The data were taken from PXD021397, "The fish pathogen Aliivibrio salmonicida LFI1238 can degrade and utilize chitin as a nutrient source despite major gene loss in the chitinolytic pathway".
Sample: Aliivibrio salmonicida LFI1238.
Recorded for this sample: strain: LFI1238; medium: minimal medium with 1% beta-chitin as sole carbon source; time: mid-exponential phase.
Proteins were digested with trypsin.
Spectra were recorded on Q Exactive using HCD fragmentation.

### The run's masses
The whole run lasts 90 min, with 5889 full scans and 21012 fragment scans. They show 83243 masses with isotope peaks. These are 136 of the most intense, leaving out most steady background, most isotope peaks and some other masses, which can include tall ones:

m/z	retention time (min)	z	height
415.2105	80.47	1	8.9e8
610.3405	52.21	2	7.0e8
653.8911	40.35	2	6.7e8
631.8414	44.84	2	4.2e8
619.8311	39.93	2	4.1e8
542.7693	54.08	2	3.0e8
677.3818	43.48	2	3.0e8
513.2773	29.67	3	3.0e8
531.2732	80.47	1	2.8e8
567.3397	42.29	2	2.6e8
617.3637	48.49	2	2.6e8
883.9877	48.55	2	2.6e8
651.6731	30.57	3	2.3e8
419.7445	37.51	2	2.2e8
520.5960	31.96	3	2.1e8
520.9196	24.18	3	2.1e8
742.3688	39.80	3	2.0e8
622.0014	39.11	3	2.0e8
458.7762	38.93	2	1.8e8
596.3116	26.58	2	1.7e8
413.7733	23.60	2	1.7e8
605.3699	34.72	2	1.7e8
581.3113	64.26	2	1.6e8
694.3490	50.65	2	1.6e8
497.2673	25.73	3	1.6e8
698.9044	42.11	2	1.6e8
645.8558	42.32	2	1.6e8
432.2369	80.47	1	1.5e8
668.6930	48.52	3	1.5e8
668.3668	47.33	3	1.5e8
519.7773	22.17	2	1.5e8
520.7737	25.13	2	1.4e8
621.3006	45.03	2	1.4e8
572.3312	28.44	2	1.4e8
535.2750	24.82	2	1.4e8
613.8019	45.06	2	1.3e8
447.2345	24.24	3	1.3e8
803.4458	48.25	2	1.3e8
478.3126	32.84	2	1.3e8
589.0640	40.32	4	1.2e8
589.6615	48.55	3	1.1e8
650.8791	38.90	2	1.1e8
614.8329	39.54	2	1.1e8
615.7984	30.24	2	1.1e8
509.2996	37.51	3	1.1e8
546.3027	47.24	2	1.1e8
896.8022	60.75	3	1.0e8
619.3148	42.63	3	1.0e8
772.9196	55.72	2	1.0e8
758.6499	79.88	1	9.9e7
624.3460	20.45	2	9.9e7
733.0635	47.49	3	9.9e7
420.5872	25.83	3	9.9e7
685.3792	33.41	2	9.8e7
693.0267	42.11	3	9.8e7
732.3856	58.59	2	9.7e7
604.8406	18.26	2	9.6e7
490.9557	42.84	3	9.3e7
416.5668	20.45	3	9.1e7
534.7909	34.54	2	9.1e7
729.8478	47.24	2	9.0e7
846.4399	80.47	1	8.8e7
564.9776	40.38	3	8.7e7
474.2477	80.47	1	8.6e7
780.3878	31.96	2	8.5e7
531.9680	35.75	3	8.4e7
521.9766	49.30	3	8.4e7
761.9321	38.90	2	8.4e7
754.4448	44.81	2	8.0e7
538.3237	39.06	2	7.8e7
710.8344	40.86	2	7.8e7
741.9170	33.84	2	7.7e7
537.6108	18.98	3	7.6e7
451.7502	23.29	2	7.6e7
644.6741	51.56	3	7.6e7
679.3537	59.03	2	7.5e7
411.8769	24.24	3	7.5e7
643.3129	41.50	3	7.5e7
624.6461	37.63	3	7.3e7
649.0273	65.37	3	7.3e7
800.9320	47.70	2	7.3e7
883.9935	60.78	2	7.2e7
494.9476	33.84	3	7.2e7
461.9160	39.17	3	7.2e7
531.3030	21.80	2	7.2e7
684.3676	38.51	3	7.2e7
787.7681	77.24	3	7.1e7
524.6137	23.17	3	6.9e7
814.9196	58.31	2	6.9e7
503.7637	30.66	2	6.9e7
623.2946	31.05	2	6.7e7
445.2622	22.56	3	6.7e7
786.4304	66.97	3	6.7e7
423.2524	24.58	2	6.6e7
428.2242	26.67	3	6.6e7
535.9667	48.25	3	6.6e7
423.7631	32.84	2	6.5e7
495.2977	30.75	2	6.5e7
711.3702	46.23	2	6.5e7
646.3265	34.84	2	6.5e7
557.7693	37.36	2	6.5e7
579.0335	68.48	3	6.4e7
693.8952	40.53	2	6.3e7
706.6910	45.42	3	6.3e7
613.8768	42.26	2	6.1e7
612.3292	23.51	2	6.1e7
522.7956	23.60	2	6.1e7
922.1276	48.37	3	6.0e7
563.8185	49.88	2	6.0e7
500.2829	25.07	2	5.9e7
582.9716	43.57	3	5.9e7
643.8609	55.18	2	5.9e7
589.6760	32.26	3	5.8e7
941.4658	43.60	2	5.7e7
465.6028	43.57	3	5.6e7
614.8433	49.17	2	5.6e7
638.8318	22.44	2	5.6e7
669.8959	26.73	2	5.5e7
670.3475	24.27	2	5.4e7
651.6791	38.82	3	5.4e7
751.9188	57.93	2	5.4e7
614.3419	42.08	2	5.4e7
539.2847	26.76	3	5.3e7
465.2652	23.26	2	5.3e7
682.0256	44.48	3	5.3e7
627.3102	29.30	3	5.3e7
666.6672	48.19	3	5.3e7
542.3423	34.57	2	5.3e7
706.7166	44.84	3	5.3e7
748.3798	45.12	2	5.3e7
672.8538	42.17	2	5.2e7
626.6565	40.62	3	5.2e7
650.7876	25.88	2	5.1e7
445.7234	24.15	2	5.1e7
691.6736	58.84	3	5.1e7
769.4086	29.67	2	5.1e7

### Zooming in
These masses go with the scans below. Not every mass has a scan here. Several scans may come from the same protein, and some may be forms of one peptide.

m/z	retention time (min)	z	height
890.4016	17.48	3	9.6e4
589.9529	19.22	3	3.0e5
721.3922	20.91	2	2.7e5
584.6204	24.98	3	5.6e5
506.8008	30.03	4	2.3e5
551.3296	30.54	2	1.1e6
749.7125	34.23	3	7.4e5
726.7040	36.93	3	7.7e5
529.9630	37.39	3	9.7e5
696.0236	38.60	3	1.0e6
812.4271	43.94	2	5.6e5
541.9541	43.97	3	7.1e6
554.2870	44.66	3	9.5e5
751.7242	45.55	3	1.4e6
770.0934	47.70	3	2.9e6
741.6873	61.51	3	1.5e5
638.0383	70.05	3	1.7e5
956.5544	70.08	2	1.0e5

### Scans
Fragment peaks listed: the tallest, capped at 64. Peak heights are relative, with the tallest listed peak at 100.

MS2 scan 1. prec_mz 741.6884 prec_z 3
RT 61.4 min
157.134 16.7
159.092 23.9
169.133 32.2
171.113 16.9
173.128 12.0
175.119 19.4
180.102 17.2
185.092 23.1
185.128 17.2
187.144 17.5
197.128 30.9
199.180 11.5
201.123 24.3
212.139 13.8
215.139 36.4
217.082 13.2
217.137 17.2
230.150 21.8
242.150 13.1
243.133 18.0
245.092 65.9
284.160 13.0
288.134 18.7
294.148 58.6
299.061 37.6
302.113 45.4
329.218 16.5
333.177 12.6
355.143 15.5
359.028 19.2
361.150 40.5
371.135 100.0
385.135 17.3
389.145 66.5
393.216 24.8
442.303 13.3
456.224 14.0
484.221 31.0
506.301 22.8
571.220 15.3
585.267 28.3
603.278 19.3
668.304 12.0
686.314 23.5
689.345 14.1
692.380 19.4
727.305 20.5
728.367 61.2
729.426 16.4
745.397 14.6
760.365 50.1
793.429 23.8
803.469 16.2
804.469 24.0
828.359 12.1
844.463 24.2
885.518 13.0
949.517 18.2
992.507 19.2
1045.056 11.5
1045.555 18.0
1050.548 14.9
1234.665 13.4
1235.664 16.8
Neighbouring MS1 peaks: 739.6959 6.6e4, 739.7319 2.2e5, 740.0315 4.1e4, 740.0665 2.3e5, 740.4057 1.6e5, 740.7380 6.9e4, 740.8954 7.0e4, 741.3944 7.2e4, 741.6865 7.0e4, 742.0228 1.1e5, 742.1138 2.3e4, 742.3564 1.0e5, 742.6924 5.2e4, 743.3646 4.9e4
Sequence: no reliable match

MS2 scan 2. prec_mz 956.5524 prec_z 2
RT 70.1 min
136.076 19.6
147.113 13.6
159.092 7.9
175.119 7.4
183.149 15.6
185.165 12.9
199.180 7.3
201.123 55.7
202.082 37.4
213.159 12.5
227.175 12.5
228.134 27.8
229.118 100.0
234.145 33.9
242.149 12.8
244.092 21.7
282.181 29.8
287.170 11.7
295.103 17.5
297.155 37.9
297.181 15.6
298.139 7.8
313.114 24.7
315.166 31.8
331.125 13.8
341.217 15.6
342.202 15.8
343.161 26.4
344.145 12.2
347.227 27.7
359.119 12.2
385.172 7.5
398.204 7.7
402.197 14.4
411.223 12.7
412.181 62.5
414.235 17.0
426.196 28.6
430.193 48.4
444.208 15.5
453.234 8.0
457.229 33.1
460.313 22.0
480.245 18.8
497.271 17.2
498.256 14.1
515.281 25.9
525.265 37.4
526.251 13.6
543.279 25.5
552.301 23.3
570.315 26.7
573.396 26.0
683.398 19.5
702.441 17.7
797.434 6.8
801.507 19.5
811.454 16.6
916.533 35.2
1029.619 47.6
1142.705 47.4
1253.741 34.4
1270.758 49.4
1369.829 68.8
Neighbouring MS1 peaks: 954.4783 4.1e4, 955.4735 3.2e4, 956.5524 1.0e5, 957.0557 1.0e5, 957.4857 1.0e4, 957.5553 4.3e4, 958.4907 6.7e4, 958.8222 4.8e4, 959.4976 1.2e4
Sequence: VENSIVQLLDVELLLSK
Match confidence: 0.99
Source protein: Chemotaxis protein, CheW-like (VSAL_II0498, B6ERC0)
Peak labels: 147.113 [y1] | 234.145 [y2] | 347.227 [y3] | 460.313 [y4] | 573.396 [y5] | 702.441 [y6] | 801.507 [y7] | 916.533 [y8] | 1029.619 [y9] | 1142.705 [y10] | 1270.758 [y11] | 1369.829 [y12] | 229.118 [b2] | 343.161 [b3] | 430.193 [b4] | 543.279 [b5] | 1253.741 [y11-17] | 412.181 [b4-18] | 525.265 [b5-18] | 526.251 [b5-17] | 201.123 [a2] | 315.166 [a3] | 402.197 [a4] | 515.281 [a5] | 185.165 [internal IV-28] | 199.180 [internal LL-28] | 202.082 [internal NS] | 213.159 [internal IV] | 227.175 [internal LL] | 228.134 [internal VQ] | 242.149 [internal QL] | 244.092 [internal EN] | 313.114 [internal ENS-18] | 331.125 [internal ENS] | 341.217 [internal IVQ] | 342.202 [internal LLD] | 344.145 [internal DVE] | 414.235 [internal NSIV] | 444.208 [internal ENSI] | 457.229 [internal LDVE]

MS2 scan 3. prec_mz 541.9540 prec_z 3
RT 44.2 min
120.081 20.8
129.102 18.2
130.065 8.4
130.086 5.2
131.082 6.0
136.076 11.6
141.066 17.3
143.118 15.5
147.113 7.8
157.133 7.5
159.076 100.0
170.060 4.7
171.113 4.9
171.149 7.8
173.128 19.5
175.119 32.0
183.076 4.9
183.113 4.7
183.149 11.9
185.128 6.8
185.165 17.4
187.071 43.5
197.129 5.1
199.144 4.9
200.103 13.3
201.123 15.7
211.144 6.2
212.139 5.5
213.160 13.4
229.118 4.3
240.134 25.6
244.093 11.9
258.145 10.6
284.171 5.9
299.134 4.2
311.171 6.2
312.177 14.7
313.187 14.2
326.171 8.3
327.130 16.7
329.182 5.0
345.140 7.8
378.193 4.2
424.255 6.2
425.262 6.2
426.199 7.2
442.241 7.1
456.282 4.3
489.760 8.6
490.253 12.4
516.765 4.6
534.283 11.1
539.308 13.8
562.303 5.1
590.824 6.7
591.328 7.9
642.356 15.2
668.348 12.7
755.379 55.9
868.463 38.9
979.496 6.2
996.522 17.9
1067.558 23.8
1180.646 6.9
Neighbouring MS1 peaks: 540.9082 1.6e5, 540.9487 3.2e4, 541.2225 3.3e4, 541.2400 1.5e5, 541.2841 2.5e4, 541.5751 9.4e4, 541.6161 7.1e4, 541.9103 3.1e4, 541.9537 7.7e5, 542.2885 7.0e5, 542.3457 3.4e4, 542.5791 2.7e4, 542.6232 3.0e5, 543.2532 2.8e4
Sequence: DAGTVLAQLSENLHR
Match confidence: 0.99
Source protein: Chromosome partitioning protein ParB (VSAL_I0059, B6EP08)
Peak labels: 175.119 [y1] | 312.177 [y2] | 425.262 [y3] | 539.308 [y4] | 668.348 [y5] | 755.379 [y6] | 378.193 [y6(2+)] | 868.463 [y7] | 996.522 [y8] | 1067.558 [y9] | 534.283 [y9(2+)] | 1180.646 [y10] | 590.824 [y10(2+)] | 187.071 [b2] | 244.093 [b3] | 345.140 [b4] | 979.496 [y8-17] | 489.760 [y8-18(2+)] | 490.253 [y8-17(2+)] | 327.130 [b4-18] | 426.199 [b5-18] | 159.076 [a2] | 157.133 [internal LA-28] | 173.128 [internal TV-28] | 183.113 [internal TV-18] | 185.128 [internal LA] | 185.165 [internal VL-28] | 200.103 [internal AQ] | 201.123 [internal TV] | 213.160 [internal VL] | 240.134 [internal GTV-18] | 258.145 [internal GTV] | 311.171 [internal QLS-18] | 313.187 [internal LAQ] | 329.182 [internal QLS] | 591.328 [y10(2+) M+1]

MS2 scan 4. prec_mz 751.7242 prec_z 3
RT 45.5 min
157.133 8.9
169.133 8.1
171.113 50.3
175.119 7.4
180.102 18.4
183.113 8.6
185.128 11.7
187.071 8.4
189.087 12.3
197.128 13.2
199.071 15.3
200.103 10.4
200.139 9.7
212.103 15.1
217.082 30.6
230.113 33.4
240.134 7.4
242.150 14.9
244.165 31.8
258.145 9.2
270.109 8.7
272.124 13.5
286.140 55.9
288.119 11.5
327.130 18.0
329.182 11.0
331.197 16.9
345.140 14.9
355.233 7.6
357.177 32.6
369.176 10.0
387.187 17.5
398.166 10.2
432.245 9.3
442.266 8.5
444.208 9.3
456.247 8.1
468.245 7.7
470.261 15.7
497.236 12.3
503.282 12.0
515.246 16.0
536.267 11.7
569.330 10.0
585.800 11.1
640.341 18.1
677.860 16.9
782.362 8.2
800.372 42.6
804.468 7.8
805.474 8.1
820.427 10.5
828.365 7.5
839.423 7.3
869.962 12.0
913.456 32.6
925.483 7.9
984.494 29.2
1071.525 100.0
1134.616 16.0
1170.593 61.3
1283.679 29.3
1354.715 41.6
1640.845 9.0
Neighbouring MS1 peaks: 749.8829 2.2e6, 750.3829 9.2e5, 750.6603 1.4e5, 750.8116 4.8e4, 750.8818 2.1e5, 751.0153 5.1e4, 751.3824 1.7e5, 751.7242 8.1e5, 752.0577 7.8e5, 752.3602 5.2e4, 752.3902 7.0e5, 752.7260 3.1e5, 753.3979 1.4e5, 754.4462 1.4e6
Sequence: VADTQVDGIALVSAIC[Carbamidomethyl]HATSPK
Match confidence: 0.99
Source protein: Thiamine-phosphate synthase (thiE, B6ERB5)
Peak labels: 244.165 [y2] | 331.197 [y3] | 432.245 [y4] | 503.282 [y5] | 640.341 [y6] | 800.372 [y7] | 913.456 [y8] | 984.494 [y9] | 1071.525 [y10] | 536.267 [y10(2+)] | 1170.593 [y11] | 585.800 [y11(2+)] | 1283.679 [y12] | 1354.715 [y13] | 677.860 [y13(2+)] | 820.427 [y16(2+)] | 869.962 [y17(2+)] | 171.113 [b2] | 286.140 [b3] | 387.187 [b4] | 515.246 [b5] | 782.362 [y7-18] | 925.483 [y18-17(2+)] | 369.176 [b4-18] | 497.236 [b5-18] | 258.145 [a3] | 157.133 [internal IA-28] | 185.128 [internal IA] | 187.071 [internal AD] | 189.087 [internal TS] | 199.071 [internal DT-18] | 212.103 [internal TQ-18] | 217.082 [internal DT] | 230.113 [internal TQ] | 242.150 [internal GIA] | 270.109 [internal ADT-18] | 272.124 [internal VDG] | 288.119 [internal ADT] | 327.130 [internal DTQ-18] | 329.182 [internal TQV] | 345.140 [internal DTQ] | 355.233 [internal GIAL] | 357.177 [internal DGIA] | 444.208 [internal DTQV]

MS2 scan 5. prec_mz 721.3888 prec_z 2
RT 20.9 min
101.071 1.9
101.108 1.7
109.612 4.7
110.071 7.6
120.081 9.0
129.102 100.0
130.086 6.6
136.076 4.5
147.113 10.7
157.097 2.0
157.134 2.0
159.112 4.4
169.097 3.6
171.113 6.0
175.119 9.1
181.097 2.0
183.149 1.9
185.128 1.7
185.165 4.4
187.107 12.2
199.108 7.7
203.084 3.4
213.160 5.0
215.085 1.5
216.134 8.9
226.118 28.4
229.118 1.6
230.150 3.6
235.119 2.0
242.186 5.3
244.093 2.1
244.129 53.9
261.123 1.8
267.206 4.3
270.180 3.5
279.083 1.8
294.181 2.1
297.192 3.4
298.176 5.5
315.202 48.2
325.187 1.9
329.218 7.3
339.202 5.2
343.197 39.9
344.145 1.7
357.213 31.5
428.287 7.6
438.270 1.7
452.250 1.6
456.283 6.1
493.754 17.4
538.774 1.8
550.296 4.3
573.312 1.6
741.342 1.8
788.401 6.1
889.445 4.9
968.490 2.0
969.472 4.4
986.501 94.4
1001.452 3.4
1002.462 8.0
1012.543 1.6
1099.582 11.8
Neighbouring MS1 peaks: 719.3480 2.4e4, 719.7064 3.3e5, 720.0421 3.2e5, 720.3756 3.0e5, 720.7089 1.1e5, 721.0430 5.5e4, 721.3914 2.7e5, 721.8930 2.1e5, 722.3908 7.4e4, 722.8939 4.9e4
Sequence: VSGVIPTSQNNGIR
Match confidence: 0.99
Source protein: Chromosome partitioning protein ParB (VSAL_I0059, B6EP08)
Peak labels: 175.119 [y1] | 573.312 [y5] | 788.401 [y7] | 889.445 [y8] | 986.501 [y9] | 493.754 [y9(2+)] | 1099.582 [y10] | 550.296 [y10(2+)] | 187.107 [b2] | 244.129 [b3] | 343.197 [b4] | 456.283 [b5] | 968.490 [y9-18] | 969.472 [y9-17] | 169.097 [b2-18] | 226.118 [b3-18] | 325.187 [b4-18] | 438.270 [b5-18] | 159.112 [a2] | 216.134 [a3] | 315.202 [a4] | 428.287 [a5] | 129.102 [internal GV-28] | 157.097 [internal GV] | 171.113 [internal GI] | 181.097 [internal PT-18] | 185.165 [internal VI-28] | 199.108 [internal PT] | 213.160 [internal VI] | 270.180 [internal GVI] | 357.213 [internal SGVI] | 101.071 [imm. Q]

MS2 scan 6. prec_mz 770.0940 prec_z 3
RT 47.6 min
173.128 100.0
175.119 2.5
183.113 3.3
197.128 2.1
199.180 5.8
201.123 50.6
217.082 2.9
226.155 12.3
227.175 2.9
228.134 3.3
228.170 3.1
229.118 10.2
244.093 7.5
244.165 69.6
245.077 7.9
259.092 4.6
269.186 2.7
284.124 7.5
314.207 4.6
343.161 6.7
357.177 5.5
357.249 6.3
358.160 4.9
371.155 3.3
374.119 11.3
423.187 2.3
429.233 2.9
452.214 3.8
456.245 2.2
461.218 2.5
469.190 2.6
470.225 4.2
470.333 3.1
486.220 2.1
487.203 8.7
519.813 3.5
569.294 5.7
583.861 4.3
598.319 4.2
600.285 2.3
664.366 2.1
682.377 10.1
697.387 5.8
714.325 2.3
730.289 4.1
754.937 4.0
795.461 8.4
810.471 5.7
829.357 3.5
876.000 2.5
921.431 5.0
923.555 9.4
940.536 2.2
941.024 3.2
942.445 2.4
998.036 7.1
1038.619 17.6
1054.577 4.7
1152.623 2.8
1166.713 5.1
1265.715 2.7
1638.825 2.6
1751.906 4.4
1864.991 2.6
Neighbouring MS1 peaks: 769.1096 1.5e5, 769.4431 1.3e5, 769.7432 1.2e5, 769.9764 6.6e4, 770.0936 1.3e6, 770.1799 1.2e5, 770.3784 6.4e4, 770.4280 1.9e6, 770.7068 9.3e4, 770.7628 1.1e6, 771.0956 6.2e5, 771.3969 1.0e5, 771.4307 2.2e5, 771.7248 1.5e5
Sequence: SLLDEEINEVKPGESVVLIPK
Match confidence: 0.99
Source protein: Chromosome partitioning protein ParB (VSAL_I0059, B6EP08)
Peak labels: 244.165 [y2] | 357.249 [y3] | 470.333 [y4] | 1038.619 [y10] | 519.813 [y10(2+)] | 1166.713 [y11] | 583.861 [y11(2+)] | 754.937 [y14(2+)] | 876.000 [y16(2+)] | 998.036 [y18(2+)] | 1054.577 [y19(2+)] | 201.123 [b2] | 314.207 [b3] | 429.233 [b4] | 226.155 [y2-18] | 923.555 [y9-18] | 183.113 [b2-18] | 173.128 [a2] | 199.180 [internal LL-28] | 217.082 [internal ES] | 227.175 [internal LL] | 228.134 [internal IN] | 228.170 [internal VK] | 229.118 [internal LD] | 244.093 [internal NE] | 245.077 [internal DE] | 259.092 [internal EE] | 284.124 [internal PGE] | 343.161 [internal NEV] | 357.177 [internal EIN] | 358.160 [internal LDE] | 371.155 [internal PGES] | 374.119 [internal DEE] | 456.245 [internal INEV] | 470.225 [internal PGESV] | 486.220 [internal EEIN] | 487.203 [internal LDEE] | 569.294 [internal PGESVV]

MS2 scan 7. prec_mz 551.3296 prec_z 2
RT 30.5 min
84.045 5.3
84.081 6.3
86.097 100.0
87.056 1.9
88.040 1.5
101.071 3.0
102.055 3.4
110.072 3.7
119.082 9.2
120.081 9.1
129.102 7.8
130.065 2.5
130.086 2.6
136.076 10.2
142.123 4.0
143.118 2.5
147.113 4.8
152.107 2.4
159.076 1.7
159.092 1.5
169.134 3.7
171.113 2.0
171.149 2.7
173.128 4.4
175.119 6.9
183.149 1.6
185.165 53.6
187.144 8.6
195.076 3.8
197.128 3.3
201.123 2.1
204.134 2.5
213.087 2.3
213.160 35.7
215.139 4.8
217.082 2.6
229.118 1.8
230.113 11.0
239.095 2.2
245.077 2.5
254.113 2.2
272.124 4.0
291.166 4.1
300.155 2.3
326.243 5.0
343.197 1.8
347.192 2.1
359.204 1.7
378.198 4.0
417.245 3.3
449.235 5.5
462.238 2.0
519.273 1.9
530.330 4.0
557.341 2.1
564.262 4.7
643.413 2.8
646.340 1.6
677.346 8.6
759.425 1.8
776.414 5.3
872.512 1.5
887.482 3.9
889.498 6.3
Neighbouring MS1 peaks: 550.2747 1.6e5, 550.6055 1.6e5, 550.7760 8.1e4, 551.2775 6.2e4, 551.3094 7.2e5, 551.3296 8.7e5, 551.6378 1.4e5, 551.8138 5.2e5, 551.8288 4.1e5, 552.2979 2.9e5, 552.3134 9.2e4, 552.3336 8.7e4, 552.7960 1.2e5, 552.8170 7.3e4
Sequence: IVIVLDASSGK
Match confidence: 0.99
Source protein: Chromosome partitioning protein ParB (VSAL_I0059, B6EP08)
Peak labels: 147.113 [y1] | 204.134 [y2] | 291.166 [y3] | 378.198 [y4] | 449.235 [y5] | 564.262 [y6] | 677.346 [y7] | 776.414 [y8] | 889.498 [y9] | 213.160 [b2] | 326.243 [b3] | 129.102 [y1-18] | 130.086 [y1-17] | 185.165 [a2] | 159.076 [internal AS] | 201.123 [internal LD-28] | 229.118 [internal LD] | 300.155 [internal LDA] | 84.081 [imm. K-17] | 86.097 [imm. L/I] | 88.040 [imm. D]

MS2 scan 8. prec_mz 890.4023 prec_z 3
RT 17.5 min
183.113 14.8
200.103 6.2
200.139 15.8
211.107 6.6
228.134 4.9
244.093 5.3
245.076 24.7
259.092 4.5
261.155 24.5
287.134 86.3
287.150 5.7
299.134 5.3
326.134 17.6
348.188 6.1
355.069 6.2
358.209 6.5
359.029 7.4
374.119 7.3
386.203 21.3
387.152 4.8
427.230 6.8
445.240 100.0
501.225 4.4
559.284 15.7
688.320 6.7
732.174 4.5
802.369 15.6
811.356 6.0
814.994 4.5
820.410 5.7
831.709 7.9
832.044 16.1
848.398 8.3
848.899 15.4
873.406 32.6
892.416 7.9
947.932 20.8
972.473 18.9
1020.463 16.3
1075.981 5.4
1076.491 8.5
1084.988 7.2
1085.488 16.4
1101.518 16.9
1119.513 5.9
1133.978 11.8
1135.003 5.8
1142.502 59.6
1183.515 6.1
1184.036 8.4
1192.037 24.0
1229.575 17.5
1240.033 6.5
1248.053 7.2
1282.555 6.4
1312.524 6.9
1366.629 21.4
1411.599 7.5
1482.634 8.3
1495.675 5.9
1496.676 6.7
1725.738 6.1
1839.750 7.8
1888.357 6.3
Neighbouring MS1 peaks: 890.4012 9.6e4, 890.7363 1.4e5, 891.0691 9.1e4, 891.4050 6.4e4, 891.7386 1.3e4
Sequence: SAQVDEEQSSLEHQEVANENPSNK
Match confidence: 0.99
Source protein: Chromosome partitioning protein ParB (VSAL_I0059, B6EP08)
Peak labels: 261.155 [y2] | 348.188 [y3] | 445.240 [y4] | 559.284 [y5] | 688.320 [y6] | 802.369 [y7] | 873.406 [y8] | 972.473 [y9] | 1101.518 [y10] | 1229.575 [y11] | 1366.629 [y12] | 1495.675 [y13] | 848.398 [y15(2+)] | 1020.463 [y18(2+)] | 1084.988 [y19(2+)] | 1142.502 [y20(2+)] | 1192.037 [y21(2+)] | 287.134 [b3] | 386.203 [b4] | 501.225 [b5] | 427.230 [y4-18] | 1075.981 [y19-18(2+)] | 1133.978 [y20-17(2+)] | 1183.515 [y21-17(2+)] | 358.209 [a4] | 200.103 [internal AQ] | 200.139 [internal QV-28] | 228.134 [internal QV] | 244.093 [internal NE] | 245.076 [internal DE] | 259.092 [internal EE] | 299.134 [internal NPS] | 374.119 [internal DEE] | 387.152 [internal EEQ] | 848.899 [y15(2+) M+1] | 1076.491 [y19-18(2+) M+1] | 1085.488 [y19(2+) M+1] | 1496.676 [y13 M+1]

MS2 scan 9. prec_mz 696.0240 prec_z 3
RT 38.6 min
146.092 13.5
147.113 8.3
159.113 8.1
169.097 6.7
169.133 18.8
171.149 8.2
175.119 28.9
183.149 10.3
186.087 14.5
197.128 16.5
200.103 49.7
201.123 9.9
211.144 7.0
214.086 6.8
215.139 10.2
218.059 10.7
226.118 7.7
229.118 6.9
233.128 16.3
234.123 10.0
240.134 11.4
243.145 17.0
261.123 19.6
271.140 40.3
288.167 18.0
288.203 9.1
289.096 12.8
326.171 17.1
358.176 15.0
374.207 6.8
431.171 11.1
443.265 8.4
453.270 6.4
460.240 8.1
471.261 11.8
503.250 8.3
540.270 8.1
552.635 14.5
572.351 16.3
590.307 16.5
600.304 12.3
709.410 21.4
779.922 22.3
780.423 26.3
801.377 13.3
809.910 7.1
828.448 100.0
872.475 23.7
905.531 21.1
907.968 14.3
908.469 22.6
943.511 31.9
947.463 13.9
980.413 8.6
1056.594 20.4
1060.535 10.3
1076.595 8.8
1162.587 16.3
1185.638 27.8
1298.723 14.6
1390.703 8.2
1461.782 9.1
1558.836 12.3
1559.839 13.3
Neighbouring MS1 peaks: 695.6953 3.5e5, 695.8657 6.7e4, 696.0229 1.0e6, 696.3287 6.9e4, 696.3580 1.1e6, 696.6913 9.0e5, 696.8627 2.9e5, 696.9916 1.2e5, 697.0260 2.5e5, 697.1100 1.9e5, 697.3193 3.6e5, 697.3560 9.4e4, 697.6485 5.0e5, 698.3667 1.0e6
Sequence: AAQC[Carbamidomethyl]PPYIELAYHNGIIR
Match confidence: 0.99
Source protein: Chromosome partitioning protein ParB (VSAL_I0059, B6EP08)
Peak labels: 175.119 [y1] | 288.203 [y2] | 572.351 [y5] | 709.410 [y6] | 872.475 [y7] | 943.511 [y8] | 1056.594 [y9] | 1185.638 [y10] | 1298.723 [y11] | 1461.782 [y12] | 1558.836 [y13] | 779.922 [y13(2+)] | 828.448 [y14(2+)] | 908.469 [y15(2+)] | 271.140 [b3] | 431.171 [b4] | 947.463 [b17-18(2+)] | 243.145 [a3] | 200.103 [internal AQ] | 233.128 [internal PY-28] | 261.123 [internal PY] | 289.096 [internal QC[Carbamidomethyl]] | 358.176 [internal PPY] | 374.207 [internal PYI] | 471.261 [internal PPYI] | 503.250 [internal PYIE] | 600.304 [internal PPYIE] | 780.423 [y13(2+) M+1] | 1559.839 [y13 M+1]

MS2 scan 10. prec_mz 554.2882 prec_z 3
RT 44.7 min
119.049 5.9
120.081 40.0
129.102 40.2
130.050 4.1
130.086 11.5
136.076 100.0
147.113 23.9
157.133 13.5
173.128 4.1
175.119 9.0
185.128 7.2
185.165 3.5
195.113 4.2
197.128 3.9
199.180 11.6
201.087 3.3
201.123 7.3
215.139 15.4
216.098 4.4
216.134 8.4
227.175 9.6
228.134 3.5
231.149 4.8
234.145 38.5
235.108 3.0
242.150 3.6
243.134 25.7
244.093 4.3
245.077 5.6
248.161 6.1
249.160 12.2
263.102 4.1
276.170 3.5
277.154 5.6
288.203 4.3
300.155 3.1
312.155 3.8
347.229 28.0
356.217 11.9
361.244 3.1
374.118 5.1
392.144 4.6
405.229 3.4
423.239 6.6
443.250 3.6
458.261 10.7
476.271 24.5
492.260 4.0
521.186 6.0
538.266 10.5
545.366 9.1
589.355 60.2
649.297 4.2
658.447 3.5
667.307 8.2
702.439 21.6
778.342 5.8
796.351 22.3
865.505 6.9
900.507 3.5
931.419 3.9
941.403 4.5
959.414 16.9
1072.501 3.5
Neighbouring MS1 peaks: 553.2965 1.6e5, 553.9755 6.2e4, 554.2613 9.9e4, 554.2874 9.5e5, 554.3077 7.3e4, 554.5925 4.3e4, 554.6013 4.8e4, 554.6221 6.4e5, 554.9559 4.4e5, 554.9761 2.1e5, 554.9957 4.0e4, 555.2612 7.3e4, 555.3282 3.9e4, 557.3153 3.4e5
Sequence: KFFDEEYILELSK
Match confidence: 0.99
Source protein: Chromosome partitioning protein ParB (VSAL_I0059, B6EP08)
Peak labels: 147.113 [y1] | 234.145 [y2] | 347.229 [y3] | 476.271 [y4] | 589.355 [y5] | 702.439 [y6] | 865.505 [y7] | 276.170 [b2] | 423.239 [b3] | 538.266 [b4] | 667.307 [b5] | 796.351 [b6] | 959.414 [b7] | 1072.501 [b8] | 129.102 [y1-18] | 130.086 [y1-17] | 216.134 [y2-18] | 458.261 [y4-18] | 405.229 [b3-18] | 649.297 [b5-18] | 778.342 [b6-18] | 941.403 [b7-18] | 931.419 [a7] | 173.128 [internal LS-28] | 199.180 [internal IL-28] | 201.123 [internal LS] | 215.139 [internal LE-28] | 227.175 [internal IL] | 235.108 [internal FD-28] | 243.134 [internal LE] | 245.077 [internal DE] | 249.160 [internal YI-28] | 263.102 [internal FD] | 277.154 [internal YI] | 356.217 [internal ILE] | 374.118 [internal DEE] | 392.144 [internal FDE] | 443.250 [internal LELS] | 521.186 [internal FDEE] | 120.081 [imm. F] | 136.076 [imm. Y]

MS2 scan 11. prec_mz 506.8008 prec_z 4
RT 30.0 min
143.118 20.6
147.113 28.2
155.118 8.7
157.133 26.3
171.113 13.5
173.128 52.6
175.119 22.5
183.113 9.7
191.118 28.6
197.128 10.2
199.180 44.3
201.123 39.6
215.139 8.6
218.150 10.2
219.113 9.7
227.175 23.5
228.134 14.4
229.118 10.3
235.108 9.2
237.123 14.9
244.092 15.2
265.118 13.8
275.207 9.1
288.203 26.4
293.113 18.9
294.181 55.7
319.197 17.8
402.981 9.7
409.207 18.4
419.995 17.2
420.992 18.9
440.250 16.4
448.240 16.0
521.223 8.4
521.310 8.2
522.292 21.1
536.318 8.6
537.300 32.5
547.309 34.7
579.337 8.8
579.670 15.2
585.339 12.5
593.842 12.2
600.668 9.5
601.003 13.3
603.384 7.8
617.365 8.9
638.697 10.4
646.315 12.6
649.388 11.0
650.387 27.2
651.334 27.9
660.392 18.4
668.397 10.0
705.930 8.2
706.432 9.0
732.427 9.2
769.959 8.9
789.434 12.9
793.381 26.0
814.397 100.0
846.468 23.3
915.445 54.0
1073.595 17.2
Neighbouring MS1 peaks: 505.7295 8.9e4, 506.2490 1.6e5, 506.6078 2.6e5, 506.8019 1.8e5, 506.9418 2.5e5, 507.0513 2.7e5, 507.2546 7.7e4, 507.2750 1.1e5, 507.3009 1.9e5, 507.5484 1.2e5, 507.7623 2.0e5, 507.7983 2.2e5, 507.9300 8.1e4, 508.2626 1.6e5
Sequence: ESKLPLVAIGGINETNIKK
Match confidence: 0.90
Source protein: Thiamine-phosphate synthase (thiE, B6ERB5)
Peak labels: 147.113 [y1] | 275.207 [y2] | 603.384 [y5] | 732.427 [y6] | 846.468 [y7] | 1073.595 [y10] | 537.300 [y10(2+)] | 593.842 [y11(2+)] | 668.397 [b6] | 440.250 [b4-18] | 650.387 [b6-18]
Likely co-fragmented peptide: LIDQSTAEIVETAK, charge 3, m/z 506.61; its peaks: 218.150 [y2] | 227.175 [b2] | 319.197 [y3] | 448.240 [y4] | 547.309 [y5] | 660.392 [y6] | 789.434 [y7]

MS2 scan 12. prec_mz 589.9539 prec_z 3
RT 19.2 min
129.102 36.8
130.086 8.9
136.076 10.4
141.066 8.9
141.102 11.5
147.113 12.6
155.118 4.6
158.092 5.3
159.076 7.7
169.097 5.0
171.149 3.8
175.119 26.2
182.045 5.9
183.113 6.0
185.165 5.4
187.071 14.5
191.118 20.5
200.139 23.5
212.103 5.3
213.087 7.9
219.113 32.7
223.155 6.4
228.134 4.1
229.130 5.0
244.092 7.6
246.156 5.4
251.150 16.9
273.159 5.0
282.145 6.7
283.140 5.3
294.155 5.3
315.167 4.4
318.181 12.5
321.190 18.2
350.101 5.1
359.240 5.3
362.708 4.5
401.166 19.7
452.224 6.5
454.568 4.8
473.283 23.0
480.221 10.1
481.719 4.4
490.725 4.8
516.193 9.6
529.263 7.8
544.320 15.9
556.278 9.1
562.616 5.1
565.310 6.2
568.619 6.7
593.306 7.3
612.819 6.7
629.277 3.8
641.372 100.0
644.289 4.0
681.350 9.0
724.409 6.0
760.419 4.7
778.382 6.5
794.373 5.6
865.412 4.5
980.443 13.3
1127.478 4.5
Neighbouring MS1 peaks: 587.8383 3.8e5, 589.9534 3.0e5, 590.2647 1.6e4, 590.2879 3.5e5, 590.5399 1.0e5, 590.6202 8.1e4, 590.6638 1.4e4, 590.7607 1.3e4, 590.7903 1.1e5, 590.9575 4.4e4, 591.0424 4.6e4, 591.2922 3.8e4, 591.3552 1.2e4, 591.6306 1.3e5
Sequence: ADGVHLGQSDM[Oxidation]PANLAR
Match confidence: 0.99
Source protein: Thiamine-phosphate synthase (thiE, B6ERB5)
Peak labels: 175.119 [y1] | 246.156 [y2] | 359.240 [y3] | 473.283 [y4] | 544.320 [y5] | 641.372 [y6] | 321.190 [y6(2+)] | 452.224 [y8(2+)] | 187.071 [b2] | 244.092 [b3] | 480.221 [b5] | 593.306 [b6] | 778.382 [b8] | 865.412 [b9] | 980.443 [b10] | 490.725 [b10(2+)] | 1127.478 [b11] | 158.092 [y1-17] | 229.130 [y2-17] | 724.409 [y7-64] | 481.719 [b10-18(2+)] | 159.076 [a2] | 565.310 [a6] | 568.619 [precursor-64(3+)] | 141.102 [internal PA-28] | 169.097 [internal PA] | 200.139 [internal NL-28] | 223.155 [internal HL-28] | 228.134 [internal NL] | 251.150 [internal HL] | 283.140 [internal PAN] | 294.155 [internal GVH] | 350.101 [internal SDM[Oxidation]]

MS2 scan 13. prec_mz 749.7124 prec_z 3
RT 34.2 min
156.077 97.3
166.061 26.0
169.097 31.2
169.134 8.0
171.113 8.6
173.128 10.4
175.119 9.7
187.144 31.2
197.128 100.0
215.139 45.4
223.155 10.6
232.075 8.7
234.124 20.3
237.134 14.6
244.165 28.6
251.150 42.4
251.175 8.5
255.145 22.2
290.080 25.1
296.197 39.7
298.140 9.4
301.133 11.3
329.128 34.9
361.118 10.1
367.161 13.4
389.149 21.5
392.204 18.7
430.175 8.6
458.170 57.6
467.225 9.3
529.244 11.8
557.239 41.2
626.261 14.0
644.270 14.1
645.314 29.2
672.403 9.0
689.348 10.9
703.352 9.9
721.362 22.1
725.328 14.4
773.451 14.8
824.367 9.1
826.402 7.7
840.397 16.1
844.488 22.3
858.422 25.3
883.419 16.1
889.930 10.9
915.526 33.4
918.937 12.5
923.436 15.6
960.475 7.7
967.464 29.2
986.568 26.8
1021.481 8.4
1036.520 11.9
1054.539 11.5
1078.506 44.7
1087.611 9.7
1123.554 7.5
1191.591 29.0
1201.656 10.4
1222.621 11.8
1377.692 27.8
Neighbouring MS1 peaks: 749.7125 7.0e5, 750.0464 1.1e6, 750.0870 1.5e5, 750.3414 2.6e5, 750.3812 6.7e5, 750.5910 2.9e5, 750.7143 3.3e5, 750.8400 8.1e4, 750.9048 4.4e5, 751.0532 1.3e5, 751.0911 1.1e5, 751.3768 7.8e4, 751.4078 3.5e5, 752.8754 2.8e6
Sequence: LTVPAC[Carbamidomethyl]EVSVIGYHSLEHVH
Match confidence: 0.99
Source protein: Chromosome partitioning protein ParB (VSAL_I0059, B6EP08)
Peak labels: 156.077 [y1] | 255.145 [y2] | 392.204 [y3] | 721.362 [y6] | 858.422 [y7] | 1021.481 [y8] | 1078.506 [y9] | 1191.591 [y10] | 1377.692 [y12] | 689.348 [y12(2+)] | 883.419 [y15(2+)] | 918.937 [y16(2+)] | 967.464 [y17(2+)] | 645.314 [y17(3+)] | 215.139 [b2] | 237.134 [y2-18] | 703.352 [y6-18] | 197.128 [b2-18] | 296.197 [b3-18] | 187.144 [a2] | 169.097 [internal PA] | 171.113 [internal IG] | 232.075 [internal AC[Carbamidomethyl]] | 290.080 [internal C[Carbamidomethyl]E] | 329.128 [internal PAC[Carbamidomethyl]] | 361.118 [internal AC[Carbamidomethyl]E] | 389.149 [internal C[Carbamidomethyl]EV] | 458.170 [internal PAC[Carbamidomethyl]E] | 467.225 [internal HSLE] | 557.239 [internal PAC[Carbamidomethyl]EV] | 644.270 [internal PAC[Carbamidomethyl]EVS]

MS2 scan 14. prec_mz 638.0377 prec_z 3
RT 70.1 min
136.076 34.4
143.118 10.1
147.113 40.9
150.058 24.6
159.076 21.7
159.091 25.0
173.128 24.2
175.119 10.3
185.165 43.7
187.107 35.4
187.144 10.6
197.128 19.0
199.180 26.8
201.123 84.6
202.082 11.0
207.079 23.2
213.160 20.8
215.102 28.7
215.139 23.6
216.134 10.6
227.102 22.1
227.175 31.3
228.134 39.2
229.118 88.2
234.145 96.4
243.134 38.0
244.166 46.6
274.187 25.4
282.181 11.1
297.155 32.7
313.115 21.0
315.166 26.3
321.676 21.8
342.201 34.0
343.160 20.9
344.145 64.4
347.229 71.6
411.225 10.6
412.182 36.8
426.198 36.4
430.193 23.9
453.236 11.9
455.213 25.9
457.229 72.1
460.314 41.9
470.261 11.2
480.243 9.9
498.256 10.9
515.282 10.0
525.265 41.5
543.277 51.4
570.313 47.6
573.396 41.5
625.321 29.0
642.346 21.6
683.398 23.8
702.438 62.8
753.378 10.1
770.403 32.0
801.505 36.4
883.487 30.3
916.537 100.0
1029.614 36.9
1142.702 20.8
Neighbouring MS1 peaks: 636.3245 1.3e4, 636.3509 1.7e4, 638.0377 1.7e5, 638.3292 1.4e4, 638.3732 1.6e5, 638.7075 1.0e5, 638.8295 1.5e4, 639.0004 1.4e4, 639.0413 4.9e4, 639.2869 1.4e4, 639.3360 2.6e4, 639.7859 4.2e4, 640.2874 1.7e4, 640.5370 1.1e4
Same neutral mass as scan 2, in a different charge state and at about the same time. Recurring here: that scan's y3, y4, y5, y6, y7, y8, y9 and y10.
Sequence: VENSIVQLLDVELLLSK
Match confidence: 0.99
Source protein: Chemotaxis protein, CheW-like (VSAL_II0498, B6ERC0)
Peak labels: 147.113 [y1] | 234.145 [y2] | 347.229 [y3] | 460.314 [y4] | 573.396 [y5] | 702.438 [y6] | 801.505 [y7] | 916.537 [y8] | 1029.614 [y9] | 1142.702 [y10] | 229.118 [b2] | 343.160 [b3] | 430.193 [b4] | 543.277 [b5] | 642.346 [b6] | 770.403 [b7] | 883.487 [b8] | 216.134 [y2-18] | 412.182 [b4-18] | 525.265 [b5-18] | 625.321 [b6-17] | 753.378 [b7-17] | 201.123 [a2] | 315.166 [a3] | 515.282 [a5] | 185.165 [internal IV-28] | 187.107 [internal DV-28] | 199.180 [internal LL-28] | 202.082 [internal NS] | 213.160 [internal IV] | 215.102 [internal DV] | 215.139 [internal EL-28] | 227.175 [internal LL] | 228.134 [internal VQ] | 243.134 [internal EL] | 342.201 [internal LLD] | 344.145 [internal DVE] | 457.229 [internal LDVE] | 470.261 [internal QLLD]

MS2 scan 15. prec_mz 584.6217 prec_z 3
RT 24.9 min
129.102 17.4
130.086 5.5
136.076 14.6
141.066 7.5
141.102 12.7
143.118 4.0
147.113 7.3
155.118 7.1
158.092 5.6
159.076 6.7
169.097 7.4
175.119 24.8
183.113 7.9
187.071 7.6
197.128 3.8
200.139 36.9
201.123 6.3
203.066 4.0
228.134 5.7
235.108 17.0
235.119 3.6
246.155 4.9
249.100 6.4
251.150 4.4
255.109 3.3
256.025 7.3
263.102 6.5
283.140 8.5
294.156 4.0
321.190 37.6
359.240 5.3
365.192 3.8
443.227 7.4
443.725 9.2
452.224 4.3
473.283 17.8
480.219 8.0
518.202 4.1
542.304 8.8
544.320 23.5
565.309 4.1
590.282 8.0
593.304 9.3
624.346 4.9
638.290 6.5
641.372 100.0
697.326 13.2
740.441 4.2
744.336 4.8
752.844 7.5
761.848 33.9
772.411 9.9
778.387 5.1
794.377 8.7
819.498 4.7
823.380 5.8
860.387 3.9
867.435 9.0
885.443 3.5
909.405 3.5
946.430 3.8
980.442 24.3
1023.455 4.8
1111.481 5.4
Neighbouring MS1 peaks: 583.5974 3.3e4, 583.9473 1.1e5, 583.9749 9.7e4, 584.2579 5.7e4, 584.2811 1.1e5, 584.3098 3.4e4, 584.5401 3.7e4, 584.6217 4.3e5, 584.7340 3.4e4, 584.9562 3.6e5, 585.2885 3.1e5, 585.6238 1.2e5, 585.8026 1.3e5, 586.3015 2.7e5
Relative to scan 12, this peptide measures about 16.00 Da lighter. The peaks in common include scan 12's b10, y1, y2, y3, y4, y5, y6 and y6(2+). Shifted by that mass: scan 12's b11 to 1111.481.
Sequence: ADGVHLGQSDMPANLAR
Match confidence: 0.99
Source protein: Thiamine-phosphate synthase (thiE, B6ERB5)
Peak labels: 175.119 [y1] | 246.155 [y2] | 359.240 [y3] | 473.283 [y4] | 544.320 [y5] | 641.372 [y6] | 321.190 [y6(2+)] | 772.411 [y7] | 187.071 [b2] | 480.219 [b5] | 593.304 [b6] | 778.387 [b8] | 980.442 [b10] | 1111.481 [b11] | 158.092 [y1-17] | 624.346 [y6-17] | 159.076 [a2] | 452.224 [a5] | 565.309 [a6] | 141.102 [internal PA-28] | 169.097 [internal PA] | 200.139 [internal NL-28] | 203.066 [internal SD] | 228.134 [internal NL] | 251.150 [internal HL] | 283.140 [internal PAN] | 294.156 [internal GVH]

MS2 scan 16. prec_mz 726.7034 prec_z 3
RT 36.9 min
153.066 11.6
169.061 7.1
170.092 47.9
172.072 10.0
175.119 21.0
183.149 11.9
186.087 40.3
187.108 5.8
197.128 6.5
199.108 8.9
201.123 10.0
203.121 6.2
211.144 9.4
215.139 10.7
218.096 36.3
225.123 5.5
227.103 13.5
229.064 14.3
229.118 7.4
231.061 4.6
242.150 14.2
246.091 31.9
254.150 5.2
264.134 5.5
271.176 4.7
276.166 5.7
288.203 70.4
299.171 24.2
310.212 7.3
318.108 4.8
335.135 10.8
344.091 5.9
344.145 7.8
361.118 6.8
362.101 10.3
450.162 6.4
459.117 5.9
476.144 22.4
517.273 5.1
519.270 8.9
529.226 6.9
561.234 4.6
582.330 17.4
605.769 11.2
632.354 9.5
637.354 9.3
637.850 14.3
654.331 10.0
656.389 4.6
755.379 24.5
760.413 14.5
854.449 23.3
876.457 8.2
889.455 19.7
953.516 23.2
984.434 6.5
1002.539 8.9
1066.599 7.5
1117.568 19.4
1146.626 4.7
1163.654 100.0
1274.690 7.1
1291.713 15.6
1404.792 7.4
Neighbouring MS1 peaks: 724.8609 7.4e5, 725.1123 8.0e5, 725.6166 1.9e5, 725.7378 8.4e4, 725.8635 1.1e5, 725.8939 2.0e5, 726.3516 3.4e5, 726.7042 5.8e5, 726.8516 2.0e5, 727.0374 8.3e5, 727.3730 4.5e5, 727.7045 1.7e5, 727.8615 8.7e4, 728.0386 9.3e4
Sequence: NMDDIGQIQPIVVTHNDIR
Match confidence: 0.99
Source protein: Chromosome partitioning protein ParB (VSAL_I0059, B6EP08)
Peak labels: 175.119 [y1] | 288.203 [y2] | 517.273 [y4] | 654.331 [y5] | 755.379 [y6] | 854.449 [y7] | 953.516 [y8] | 1066.599 [y9] | 1163.654 [y10] | 582.330 [y10(2+)] | 1291.713 [y11] | 1404.792 [y12] | 246.091 [b2] | 361.118 [b3] | 476.144 [b4] | 271.176 [y2-17] | 1146.626 [y10-17] | 1274.690 [y11-17] | 637.354 [y11-18(2+)] | 637.850 [y11-17(2+)] | 229.064 [b2-17] | 344.091 [b3-17] | 459.117 [b4-17] | 218.096 [a2] | 183.149 [internal PI-28] | 186.087 [internal GQ] | 201.123 [internal VT] | 211.144 [internal PI] | 229.118 [internal DI] | 231.061 [internal DD] | 242.150 [internal QI] | 299.171 [internal IGQ] | 310.212 [internal PIV] | 344.145 [internal DDI] | 362.101 [internal MDD]

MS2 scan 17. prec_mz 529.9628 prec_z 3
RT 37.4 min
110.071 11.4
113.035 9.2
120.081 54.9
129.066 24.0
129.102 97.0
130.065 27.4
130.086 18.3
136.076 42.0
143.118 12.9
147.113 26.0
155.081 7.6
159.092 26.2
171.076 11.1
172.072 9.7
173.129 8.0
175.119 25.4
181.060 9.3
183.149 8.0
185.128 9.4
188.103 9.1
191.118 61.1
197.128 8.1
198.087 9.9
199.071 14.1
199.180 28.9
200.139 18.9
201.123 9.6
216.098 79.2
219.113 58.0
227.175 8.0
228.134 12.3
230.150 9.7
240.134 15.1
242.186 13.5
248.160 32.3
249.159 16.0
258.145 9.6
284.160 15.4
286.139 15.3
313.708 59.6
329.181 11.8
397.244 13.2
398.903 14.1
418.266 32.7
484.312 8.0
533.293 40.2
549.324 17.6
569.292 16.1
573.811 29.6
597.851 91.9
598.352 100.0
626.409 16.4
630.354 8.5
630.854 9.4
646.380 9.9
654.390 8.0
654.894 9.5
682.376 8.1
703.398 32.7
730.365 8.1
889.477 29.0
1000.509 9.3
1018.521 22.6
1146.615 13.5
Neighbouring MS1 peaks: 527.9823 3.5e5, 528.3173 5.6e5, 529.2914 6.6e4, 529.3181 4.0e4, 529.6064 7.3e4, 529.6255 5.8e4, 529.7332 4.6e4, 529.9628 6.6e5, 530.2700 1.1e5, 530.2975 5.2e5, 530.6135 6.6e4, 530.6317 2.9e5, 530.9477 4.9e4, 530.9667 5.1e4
Sequence: TNIIKEWGIDGLTK
Match confidence: 0.99
Source protein: Thiamine-phosphate synthase (thiE, B6ERB5)
Peak labels: 147.113 [y1] | 248.160 [y2] | 418.266 [y4] | 533.293 [y5] | 646.380 [y6] | 703.398 [y7] | 889.477 [y8] | 1018.521 [y9] | 1146.615 [y10] | 573.811 [y10(2+)] | 630.354 [y11(2+)] | 216.098 [b2] | 329.181 [b3] | 129.102 [y1-18] | 130.086 [y1-17] | 230.150 [y2-18] | 201.123 [y4-17(2+)] | 258.145 [y5-18(2+)] | 1000.509 [y9-18] | 198.087 [b2-18] | 199.071 [b2-17] | 682.376 [b6-17] | 188.103 [a2] | 286.139 [internal GID] | 484.312 [internal IIKE] | 159.092 [imm. W] | 630.854 [y11(2+) M+1]

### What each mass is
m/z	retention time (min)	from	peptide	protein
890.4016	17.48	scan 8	SAQVDEEQSSLEHQEVANENPSNK	Chromosome partitioning protein ParB (B6EP08)
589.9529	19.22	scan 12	ADGVHLGQSDM[Oxidation]PANLAR	thiE
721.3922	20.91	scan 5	VSGVIPTSQNNGIR	Chromosome partitioning protein ParB (B6EP08)
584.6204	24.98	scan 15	ADGVHLGQSDMPANLAR	thiE
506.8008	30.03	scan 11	ESKLPLVAIGGINETNIKK	thiE
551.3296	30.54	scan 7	IVIVLDASSGK	Chromosome partitioning protein ParB (B6EP08)
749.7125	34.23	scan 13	LTVPAC[Carbamidomethyl]EVSVIGYHSLEHVH	Chromosome partitioning protein ParB (B6EP08)
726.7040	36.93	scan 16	NMDDIGQIQPIVVTHNDIR	Chromosome partitioning protein ParB (B6EP08)
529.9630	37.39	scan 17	TNIIKEWGIDGLTK	thiE
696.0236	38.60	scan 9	AAQC[Carbamidomethyl]PPYIELAYHNGIIR	Chromosome partitioning protein ParB (B6EP08)
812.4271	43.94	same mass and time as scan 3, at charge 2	DAGTVLAQLSENLHR	Chromosome partitioning protein ParB (B6EP08)
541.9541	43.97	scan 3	DAGTVLAQLSENLHR	Chromosome partitioning protein ParB (B6EP08)
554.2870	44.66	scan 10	KFFDEEYILELSK	Chromosome partitioning protein ParB (B6EP08)
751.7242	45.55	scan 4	VADTQVDGIALVSAIC[Carbamidomethyl]HATSPK	thiE
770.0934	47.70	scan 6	SLLDEEINEVKPGESVVLIPK	Chromosome partitioning protein ParB (B6EP08)
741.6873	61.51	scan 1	unknown	-
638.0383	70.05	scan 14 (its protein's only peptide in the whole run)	VENSIVQLLDVELLLSK	Chemotaxis protein, CheW-like (B6ERC0) (rests on one peptide)
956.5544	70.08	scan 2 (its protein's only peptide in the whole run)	VENSIVQLLDVELLLSK	Chemotaxis protein, CheW-like (B6ERC0) (rests on one peptide)

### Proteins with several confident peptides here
- Scans 3, 5, 6, 7, 8, 9, 10, 13 and 16: 9 peptides of Chromosome partitioning protein ParB (VSAL_I0059, B6EP08). These scans cover residues 17-37, 48-79, 108-122, 166-183, 231-254, 260-273 and 294-324 of its 324 residues.
- Scans 4, 11, 12, 15 and 17: 4 peptides of Thiamine-phosphate synthase (thiE, B6ERB5). These scans cover residues 79-95, 137-150 and 154-194 of its 206 residues.